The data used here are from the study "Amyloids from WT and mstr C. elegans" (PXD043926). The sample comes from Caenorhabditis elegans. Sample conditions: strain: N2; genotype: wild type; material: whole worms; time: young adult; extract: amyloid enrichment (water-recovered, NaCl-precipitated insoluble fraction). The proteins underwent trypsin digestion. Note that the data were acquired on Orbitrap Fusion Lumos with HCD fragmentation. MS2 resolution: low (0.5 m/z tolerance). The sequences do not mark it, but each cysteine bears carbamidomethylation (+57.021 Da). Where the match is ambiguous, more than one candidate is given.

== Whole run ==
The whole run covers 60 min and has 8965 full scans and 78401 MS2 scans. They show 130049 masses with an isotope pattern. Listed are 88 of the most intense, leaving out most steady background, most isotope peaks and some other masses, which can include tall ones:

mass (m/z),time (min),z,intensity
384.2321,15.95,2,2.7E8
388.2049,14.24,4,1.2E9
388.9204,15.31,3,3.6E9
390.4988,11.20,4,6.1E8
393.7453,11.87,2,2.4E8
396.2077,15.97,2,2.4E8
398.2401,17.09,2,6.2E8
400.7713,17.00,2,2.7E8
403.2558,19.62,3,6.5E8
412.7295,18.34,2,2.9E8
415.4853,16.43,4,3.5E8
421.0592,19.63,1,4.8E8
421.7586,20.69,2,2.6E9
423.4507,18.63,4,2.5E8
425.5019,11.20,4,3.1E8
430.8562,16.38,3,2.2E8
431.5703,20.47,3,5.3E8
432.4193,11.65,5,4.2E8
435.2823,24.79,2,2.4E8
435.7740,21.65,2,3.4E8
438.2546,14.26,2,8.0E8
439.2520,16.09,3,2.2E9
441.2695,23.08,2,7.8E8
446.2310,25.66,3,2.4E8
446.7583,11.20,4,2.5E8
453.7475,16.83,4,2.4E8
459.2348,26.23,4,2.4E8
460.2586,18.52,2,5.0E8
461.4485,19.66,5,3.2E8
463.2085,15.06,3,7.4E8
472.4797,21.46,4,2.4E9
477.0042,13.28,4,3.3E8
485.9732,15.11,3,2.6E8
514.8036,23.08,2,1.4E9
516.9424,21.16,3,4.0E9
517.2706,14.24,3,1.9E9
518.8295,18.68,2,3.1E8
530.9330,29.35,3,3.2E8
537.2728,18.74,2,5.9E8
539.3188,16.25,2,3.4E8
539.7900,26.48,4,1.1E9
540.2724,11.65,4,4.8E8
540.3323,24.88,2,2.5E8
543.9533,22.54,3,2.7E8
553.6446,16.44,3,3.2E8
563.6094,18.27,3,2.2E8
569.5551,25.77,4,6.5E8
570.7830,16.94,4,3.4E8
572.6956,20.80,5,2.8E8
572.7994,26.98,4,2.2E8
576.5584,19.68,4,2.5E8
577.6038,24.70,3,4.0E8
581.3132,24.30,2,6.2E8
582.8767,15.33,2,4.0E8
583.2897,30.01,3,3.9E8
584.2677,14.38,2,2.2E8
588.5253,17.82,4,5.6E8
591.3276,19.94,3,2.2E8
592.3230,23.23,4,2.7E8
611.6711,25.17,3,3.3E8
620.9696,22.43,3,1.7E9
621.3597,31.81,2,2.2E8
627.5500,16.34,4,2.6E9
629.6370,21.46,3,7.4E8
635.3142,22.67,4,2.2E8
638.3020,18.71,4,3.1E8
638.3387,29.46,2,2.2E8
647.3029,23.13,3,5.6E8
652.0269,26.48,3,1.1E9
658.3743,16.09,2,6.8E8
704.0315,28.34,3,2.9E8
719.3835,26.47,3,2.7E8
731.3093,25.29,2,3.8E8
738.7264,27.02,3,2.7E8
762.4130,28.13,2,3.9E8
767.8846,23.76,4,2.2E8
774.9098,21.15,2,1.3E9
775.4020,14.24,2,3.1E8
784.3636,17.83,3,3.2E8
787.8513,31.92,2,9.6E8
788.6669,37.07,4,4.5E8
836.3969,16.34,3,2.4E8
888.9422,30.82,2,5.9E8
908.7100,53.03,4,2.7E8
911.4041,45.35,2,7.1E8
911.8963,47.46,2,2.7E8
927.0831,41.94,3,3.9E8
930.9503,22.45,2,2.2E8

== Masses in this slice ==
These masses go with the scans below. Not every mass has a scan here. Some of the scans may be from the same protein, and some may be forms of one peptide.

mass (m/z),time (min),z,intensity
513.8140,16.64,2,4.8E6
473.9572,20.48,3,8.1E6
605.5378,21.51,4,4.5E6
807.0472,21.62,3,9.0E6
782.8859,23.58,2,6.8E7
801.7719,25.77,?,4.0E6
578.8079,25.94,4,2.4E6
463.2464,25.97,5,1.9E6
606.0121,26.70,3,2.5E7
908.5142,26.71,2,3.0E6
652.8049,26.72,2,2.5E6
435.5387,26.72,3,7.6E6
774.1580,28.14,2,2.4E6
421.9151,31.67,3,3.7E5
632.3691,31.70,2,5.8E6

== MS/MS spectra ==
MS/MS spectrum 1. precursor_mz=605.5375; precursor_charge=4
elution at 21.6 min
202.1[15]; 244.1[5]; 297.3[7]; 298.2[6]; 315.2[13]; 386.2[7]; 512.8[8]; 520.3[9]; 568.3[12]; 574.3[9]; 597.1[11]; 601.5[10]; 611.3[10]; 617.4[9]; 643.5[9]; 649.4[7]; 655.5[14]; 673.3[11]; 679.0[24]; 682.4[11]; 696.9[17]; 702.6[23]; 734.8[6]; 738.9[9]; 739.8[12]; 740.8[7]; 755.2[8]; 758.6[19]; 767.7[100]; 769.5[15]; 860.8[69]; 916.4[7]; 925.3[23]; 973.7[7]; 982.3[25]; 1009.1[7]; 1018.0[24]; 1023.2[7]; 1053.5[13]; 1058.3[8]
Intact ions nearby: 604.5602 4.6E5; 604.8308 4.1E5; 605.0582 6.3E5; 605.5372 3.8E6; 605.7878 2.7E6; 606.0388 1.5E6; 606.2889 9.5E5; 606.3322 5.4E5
Peak annotations: y4 (520.3) | y12++ (738.9) | y13++ +G (767.7) | y14++ +W (860.8) | y14+++ (574.3) | y16++ +NE (982.3) | y17+++ +A (679.0) | y18++ +A (1053.5) | y18+++ (702.6) | b2 +NS (202.1) | b3 +L (315.2) | b4 +A (386.2) | b3-H2O (297.3) | b20+++ or y13-H2O++ (758.6) | y15++ or b9-H2O (925.3)
Peptide candidates:
* NSLAANEWGNEEREGKNPFEK, very strong, 99%
Protein: 32 kDa beta-galactoside-binding lectin (lec-1, P36573)

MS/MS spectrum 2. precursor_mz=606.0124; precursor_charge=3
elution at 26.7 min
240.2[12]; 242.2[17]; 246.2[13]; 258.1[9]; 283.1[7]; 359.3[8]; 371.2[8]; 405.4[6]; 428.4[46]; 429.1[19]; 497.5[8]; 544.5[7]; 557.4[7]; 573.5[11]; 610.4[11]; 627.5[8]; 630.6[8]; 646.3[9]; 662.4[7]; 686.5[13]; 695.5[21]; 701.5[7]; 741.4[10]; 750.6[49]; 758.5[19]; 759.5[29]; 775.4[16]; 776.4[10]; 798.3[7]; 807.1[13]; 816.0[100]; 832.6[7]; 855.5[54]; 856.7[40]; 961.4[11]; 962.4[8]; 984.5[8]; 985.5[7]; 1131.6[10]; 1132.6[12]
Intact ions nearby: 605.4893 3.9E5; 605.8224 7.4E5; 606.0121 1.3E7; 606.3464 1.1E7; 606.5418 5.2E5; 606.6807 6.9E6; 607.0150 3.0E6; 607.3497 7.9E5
Peak annotations: y2 +VK (246.2) | y3 +I (359.3) | y5 +TL (573.5) | y6 +Q (701.5) | y7 +G (758.5) | y8 +P (855.5) | y9 +E (984.5) | y10 +F (1131.6) | y11++ +K (630.6) | b5 (557.4) | b7 +KF (832.6) | b8 +E (961.4) | y7-NH3 (741.4) | y8++ or b4 (428.4) | b8 isotope (962.4)
Peptide candidates:
* SVLQEKFEPGQTLIVK, very strong, 99%
Protein: 32 kDa beta-galactoside-binding lectin (lec-1, P36573)

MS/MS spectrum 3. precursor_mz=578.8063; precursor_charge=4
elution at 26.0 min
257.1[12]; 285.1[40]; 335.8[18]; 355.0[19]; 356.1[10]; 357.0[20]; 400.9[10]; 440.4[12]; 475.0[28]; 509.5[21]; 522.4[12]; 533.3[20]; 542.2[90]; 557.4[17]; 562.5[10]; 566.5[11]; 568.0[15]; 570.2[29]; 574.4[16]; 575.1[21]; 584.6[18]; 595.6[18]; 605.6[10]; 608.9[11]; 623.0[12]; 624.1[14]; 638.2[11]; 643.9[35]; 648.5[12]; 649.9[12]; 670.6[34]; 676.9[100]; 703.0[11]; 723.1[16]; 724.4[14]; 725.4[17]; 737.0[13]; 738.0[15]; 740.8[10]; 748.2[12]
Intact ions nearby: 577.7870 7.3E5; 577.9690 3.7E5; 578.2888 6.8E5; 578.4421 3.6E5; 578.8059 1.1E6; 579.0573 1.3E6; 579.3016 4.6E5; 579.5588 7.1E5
Peak annotations: y4 (533.3) | y5 +H (670.6) | y5++ (335.8) | y8++ +ISF (509.5) | y10++ +GD (595.6) | y17+++ (676.9) | b2 +FH (285.1) | b6 (724.4) | b9++ +RKN(deam) (562.5) | b11++ +GD (648.5) | a2 (257.1) | y16+++ or y11-H2O++ (643.9)
Peptide candidates:
* FHVNLLRKN(deam)GDISFHFNPR, moderate, 80%
* FHVN(deam)LLRKNGDISFHFNPR, very weak, 10%
Localization is not certain.
Protein: 32 kDa beta-galactoside-binding lectin (lec-1, P36573)

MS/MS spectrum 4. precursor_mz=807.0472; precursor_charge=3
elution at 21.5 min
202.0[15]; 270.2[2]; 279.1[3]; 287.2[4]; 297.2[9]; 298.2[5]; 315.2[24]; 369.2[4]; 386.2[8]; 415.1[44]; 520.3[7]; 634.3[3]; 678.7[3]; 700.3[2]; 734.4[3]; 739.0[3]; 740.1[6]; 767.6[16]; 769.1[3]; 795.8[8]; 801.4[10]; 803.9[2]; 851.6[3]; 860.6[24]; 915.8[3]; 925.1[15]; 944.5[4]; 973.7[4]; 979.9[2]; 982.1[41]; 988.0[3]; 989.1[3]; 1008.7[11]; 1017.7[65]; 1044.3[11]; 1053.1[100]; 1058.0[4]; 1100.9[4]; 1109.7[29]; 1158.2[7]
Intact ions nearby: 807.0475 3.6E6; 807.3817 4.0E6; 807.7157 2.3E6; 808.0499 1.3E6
Same neutral mass as scan 1, in a different charge state and at about the same time. Shared peaks include scan 1's b4, y4, y12++, y13++, y14++, y16++, y17+++ and y18++.
Peak annotations: y4 (520.3) | y5 +N (634.3) | y12++ (739.0) | y13++ +G (767.6) | y14++ +W (860.6) | y15++ +E (925.1) | y16++ +N (982.1) | y17++ +A (1017.7) | y17+++ (678.7) | y18++ +A (1053.1) | y19++ +L (1109.7) | y20+++ +S (769.1) | b2 +NS (202.0) | b3 +L (315.2) | b4 +A (386.2) | b7 +ANE (700.3) | y17-H2O++ (1008.7) | b3-H2O (297.2) | b4-NH3 (369.2) | a3 (287.2) | y18-H2O++ or y18-NH3++ (1044.3)
Peptide candidates:
* NSLAANEWGNEEREGKNPFEK, very strong, 99%
Protein: 32 kDa beta-galactoside-binding lectin (lec-1, P36573)

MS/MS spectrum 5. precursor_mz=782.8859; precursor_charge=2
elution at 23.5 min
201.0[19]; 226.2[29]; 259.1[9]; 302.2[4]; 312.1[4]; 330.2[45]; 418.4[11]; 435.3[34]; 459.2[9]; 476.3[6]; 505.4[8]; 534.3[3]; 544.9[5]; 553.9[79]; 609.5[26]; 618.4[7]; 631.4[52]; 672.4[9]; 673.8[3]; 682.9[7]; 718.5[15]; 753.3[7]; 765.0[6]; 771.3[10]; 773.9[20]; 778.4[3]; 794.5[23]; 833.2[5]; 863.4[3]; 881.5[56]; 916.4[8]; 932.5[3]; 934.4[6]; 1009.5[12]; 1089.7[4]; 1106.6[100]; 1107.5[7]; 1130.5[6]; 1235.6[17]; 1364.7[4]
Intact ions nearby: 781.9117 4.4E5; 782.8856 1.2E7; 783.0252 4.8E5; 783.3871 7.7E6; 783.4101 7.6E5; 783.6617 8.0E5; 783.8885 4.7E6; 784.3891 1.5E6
Peak annotations: y3 +PYR (435.3) | y4 +V (534.3) | y5 +P (631.4) | y6 +Y (794.5) | y7 +S (881.5) | y8 +K (1009.5) | y8++ (505.4) | y9 +P (1106.6) | y9++ (553.9) | y10 +E (1235.6) | y10++ (618.4) | y11 +E (1364.7) | y11++ (682.9) | y12++ +A (718.5) | b2 +(ac)-SA (201.0) | b3 +E (330.2) | b4 +E (459.2) | b7 +PKS (771.3) | b8 +Y (934.4) | b10 +PV (1130.5) | y3-NH3 (418.4) | y7-H2O (863.4) | y9-NH3 (1089.7) | y9-H2O++ (544.9) | y10-H2O++ (609.5) | y11-H2O++ (673.8) | b3-H2O (312.1) | b7-H2O (753.3) | b8-H2O (916.4) | a3 (302.2) | precursor-H2O++ (773.9) | y9 isotope (1107.5)
Peptide candidates:
* (ac)-SAEEPKSYPVPYR, very strong, 99%
Protein: 32 kDa beta-galactoside-binding lectin (lec-1, P36573)

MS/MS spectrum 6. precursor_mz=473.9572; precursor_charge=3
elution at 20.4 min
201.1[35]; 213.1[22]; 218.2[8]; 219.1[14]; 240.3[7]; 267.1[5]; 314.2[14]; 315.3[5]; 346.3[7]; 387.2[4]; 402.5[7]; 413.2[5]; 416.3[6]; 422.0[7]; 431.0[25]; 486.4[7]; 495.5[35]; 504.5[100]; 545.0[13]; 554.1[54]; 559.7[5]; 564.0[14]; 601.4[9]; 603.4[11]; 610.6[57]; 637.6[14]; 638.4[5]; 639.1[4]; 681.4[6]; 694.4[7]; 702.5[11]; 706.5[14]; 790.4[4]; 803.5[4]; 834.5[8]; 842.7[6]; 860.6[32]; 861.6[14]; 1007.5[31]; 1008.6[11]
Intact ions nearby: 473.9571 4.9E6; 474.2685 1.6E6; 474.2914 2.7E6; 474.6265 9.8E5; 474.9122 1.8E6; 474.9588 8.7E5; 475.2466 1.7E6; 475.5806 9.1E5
Peak annotations: y2 +AK (218.2) | y3 +K (346.3) | y5 +EK (603.4) | y6 +V (702.5) | y7 +T (803.5) | y7++ (402.5) | y8 +G (860.6) | y8++ (431.0) | y9 +F (1007.5) | y9++ (504.5) | y10++ +V (554.1) | y11++ +L (610.6) | b2 +SL (201.1) | b3 +L (314.2) | b4 +V (413.2) | b12++ (637.6) | y9-H2O++ (495.5) | y10-H2O++ (545.0) | y11-H2O++ (601.4) | y8 isotope (861.6) | y9 isotope (1008.6)
Peptide candidates:
* SLLVFGTVEKKAK, very strong, 99%
Protein: 32 kDa beta-galactoside-binding lectin (lec-1, P36573)

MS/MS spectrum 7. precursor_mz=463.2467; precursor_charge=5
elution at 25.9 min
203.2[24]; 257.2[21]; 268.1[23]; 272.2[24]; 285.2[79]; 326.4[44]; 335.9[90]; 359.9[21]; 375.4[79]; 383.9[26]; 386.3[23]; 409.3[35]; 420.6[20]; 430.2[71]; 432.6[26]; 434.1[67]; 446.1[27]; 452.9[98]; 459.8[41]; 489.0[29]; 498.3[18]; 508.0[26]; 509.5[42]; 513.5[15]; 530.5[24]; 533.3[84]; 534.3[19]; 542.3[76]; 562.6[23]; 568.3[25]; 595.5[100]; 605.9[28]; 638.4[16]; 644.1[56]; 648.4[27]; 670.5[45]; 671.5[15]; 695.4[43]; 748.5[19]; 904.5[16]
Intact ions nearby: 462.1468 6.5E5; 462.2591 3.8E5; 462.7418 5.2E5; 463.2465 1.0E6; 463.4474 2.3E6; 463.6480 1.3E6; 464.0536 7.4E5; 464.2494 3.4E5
Peak annotations: y2 +PR (272.2) | y3 +N (386.3) | y4 +F (533.3) | y5 +H (670.5) | y5++ (335.9) | y6++ +F (409.3) | y7 +S (904.5) | y7++ (452.9) | y8++ +I (509.5) | y10++ +GD (595.5) | y13+++ +RKN(deam) (530.5) | y14+++ +L (568.3) | y15+++ +L (605.9) | b2 +FH (285.2) | b4 +VN (498.3) | b9++ (562.6) | b9+++ (375.4) | b11++ +GD (648.4) | b11+++ (432.6) | b13++ +IS (748.5) | a2 (257.2) | y16+++ or y11-H2O++ (644.1) | precursor-H2O^5 (459.8) | y4 isotope (534.3) | y5 isotope (671.5)
Peptide candidates:
* FHVNLLRKN(deam)GDISFHFNPR, strong, 95%
Protein: 32 kDa beta-galactoside-binding lectin (lec-1, P36573)

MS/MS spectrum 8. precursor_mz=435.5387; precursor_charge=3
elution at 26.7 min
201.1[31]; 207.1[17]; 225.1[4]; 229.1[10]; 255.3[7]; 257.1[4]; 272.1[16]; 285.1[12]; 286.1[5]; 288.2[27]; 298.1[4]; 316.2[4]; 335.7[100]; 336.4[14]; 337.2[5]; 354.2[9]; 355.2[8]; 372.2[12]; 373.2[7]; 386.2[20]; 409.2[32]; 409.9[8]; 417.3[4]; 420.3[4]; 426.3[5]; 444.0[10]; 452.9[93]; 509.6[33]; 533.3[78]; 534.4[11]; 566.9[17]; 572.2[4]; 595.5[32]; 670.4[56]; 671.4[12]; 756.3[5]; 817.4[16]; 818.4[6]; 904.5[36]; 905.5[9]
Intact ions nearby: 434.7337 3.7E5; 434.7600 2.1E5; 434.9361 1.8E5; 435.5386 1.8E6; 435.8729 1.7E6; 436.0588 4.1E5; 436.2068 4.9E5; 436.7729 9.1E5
Against scan 7, the neutral mass is about 1007.60 Da lighter. Shared peaks include that scan's y4, y5, y5++, y6++, y7, y7++, y8++ and y10++.
Peak annotations: y2 +PR (272.1) | y3 +N (386.2) | y4 +F (533.3) | y5 +H (670.4) | y5++ (335.7) | y6 +F (817.4) | y6++ (409.2) | y7 +S (904.5) | y7++ (452.9) | y8++ +I (509.6) | y9++ +D (566.9) | y10++ +G (595.5) | b3 +N(deam)GD (288.2) | b4++ +I (201.1) | y4 isotope (534.4) | y5 isotope (671.4) | y6 isotope (818.4) | y7 isotope (905.5)
Peptide candidates:
* N(deam)GDISFHFNPR, strong, 90%
Protein: 32 kDa beta-galactoside-binding lectin (lec-1, P36573)

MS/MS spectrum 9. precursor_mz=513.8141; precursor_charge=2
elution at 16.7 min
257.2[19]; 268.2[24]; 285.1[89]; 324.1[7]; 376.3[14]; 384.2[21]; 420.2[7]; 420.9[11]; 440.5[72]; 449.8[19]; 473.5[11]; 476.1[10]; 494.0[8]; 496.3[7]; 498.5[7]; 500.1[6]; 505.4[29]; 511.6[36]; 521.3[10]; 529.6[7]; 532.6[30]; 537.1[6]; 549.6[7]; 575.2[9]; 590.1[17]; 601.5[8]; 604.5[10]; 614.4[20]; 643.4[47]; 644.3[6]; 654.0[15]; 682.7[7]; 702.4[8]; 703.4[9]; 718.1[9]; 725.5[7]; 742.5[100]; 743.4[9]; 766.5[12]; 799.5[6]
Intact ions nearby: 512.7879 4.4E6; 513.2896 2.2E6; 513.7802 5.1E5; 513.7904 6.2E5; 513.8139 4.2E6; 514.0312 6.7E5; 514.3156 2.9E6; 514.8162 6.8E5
Peak annotations: y5 (643.4) | y6 +V (742.5) | y7++ +H (440.5) | b2 +FH (285.1) | b3 +V (384.2) | y6-NH3 (725.5) | a2 (257.2) | y5 isotope (644.3) | y6 isotope (743.4)
Peptide candidates:
* FHVNLLRK, very strong, 98%
Protein: 32 kDa beta-galactoside-binding lectin (lec-1, P36573)

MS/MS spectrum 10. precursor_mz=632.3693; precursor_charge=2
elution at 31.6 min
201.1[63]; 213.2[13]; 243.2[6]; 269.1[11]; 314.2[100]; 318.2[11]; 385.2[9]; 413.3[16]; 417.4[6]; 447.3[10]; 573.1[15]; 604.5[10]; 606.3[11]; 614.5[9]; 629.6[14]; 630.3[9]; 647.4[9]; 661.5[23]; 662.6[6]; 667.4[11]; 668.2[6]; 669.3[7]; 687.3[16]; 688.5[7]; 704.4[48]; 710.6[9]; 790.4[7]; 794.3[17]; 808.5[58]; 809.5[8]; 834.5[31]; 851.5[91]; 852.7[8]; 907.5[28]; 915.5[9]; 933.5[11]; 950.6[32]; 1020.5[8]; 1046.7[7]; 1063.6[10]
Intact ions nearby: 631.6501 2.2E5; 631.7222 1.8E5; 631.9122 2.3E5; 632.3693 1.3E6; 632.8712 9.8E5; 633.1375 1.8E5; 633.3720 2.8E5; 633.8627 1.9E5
Against scan 6, the neutral mass is about 156.13 Da lighter. Shared peaks include that scan's b2, b3 and b4. Moved by the same mass: that scan's y5 to 447.3 (y3 here), y7 to 647.4 (y5 here), y8 to 704.4 (y6 here), y9 to 851.5 (y7 here).
Peak annotations: y2 +K(carb)K (318.2) | y3 +E (447.3) | y5 +TV (647.4) | y6 +G (704.4) | y7 +F (851.5) | y8 +V (950.6) | y9 +L (1063.6) | b2 +SL (201.1) | b3 +L (314.2) | b4 +V (413.3) | y6-NH3 (687.3) | y7-H2O++ (417.4) | y8-NH3 (933.5) | y9-NH3 (1046.7) | a4 (385.2) | y6-NH3 isotope (688.5) | y7 isotope (852.7)
Peptide candidates:
* SLLVFGTVEK(carb)K, strong, 85%
Protein: 32 kDa beta-galactoside-binding lectin (lec-1, P36573)

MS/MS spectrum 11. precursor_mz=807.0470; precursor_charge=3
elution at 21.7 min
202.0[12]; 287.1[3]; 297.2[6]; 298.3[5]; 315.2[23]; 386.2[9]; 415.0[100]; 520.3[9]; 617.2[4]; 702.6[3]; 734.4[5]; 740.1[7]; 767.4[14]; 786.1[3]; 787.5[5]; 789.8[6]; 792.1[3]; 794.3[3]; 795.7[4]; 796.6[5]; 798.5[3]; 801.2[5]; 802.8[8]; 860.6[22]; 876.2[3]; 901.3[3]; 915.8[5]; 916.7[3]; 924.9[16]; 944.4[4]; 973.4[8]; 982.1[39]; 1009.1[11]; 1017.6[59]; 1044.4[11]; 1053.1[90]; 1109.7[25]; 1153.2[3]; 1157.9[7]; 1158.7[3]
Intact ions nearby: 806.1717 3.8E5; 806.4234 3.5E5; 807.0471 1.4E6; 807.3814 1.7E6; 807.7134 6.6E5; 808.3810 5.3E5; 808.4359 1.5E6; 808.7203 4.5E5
The same precursor as scan 4 and at about the same time. The peaks in common include scan 4's y4, y13++, y14++, y15++, y16++, y17++, y18++ and y19++.
Peak annotations: y4 (520.3) | y13++ (767.4) | y14++ +W (860.6) | y15++ +E (924.9) | y16++ +N (982.1) | y17++ +A (1017.6) | y18++ +A (1053.1) | y18+++ (702.6) | y19++ +L (1109.7) | y19+++ (740.1) | y20++ +S (1153.2) | b2 +NS (202.0) | b3 +L (315.2) | b4 +A (386.2) | b3-H2O (297.2) | a3 (287.1) | y16-H2O++ or y16-NH3++ (973.4) | y18-NH3++ or y18-H2O++ (1044.4)
Peptide candidates:
* NSLAANEWGNEEREGKNPFEK, very strong, 99%
Protein: 32 kDa beta-galactoside-binding lectin (lec-1, P36573)

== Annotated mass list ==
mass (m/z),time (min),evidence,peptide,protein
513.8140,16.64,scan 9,FHVNLLRK,lec-1
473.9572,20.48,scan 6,SLLVFGTVEKKAK,lec-1
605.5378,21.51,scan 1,NSLAANEWGNEEREGKNPFEK,lec-1
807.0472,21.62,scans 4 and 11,NSLAANEWGNEEREGKNPFEK,lec-1
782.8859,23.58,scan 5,(ac)-SAEEPKSYPVPYR,lec-1
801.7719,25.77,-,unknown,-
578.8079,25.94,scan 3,FHVNLLRKN(deam)GDISFHFNPR (site uncertain),lec-1
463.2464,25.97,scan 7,FHVNLLRKN(deam)GDISFHFNPR,lec-1
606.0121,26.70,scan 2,SVLQEKFEPGQTLIVK,lec-1
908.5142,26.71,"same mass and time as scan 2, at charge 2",SVLQEKFEPGQTLIVK,lec-1
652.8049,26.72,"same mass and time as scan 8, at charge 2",N(deam)GDISFHFNPR,lec-1
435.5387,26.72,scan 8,N(deam)GDISFHFNPR,lec-1
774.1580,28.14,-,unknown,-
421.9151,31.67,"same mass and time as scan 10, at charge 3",SLLVFGTVEK(carb)K,lec-1
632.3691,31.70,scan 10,SLLVFGTVEK(carb)K,lec-1

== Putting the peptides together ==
- Scans 1, 2, 3, 4, 5, 6, 7, 8, 9, 10 and 11: 8 peptides of 32 kDa beta-galactoside-binding lectin (lec-1, P36573). These scans cover residues 2-30, 165-177, 179-197 and 206-226 of its 279 residues.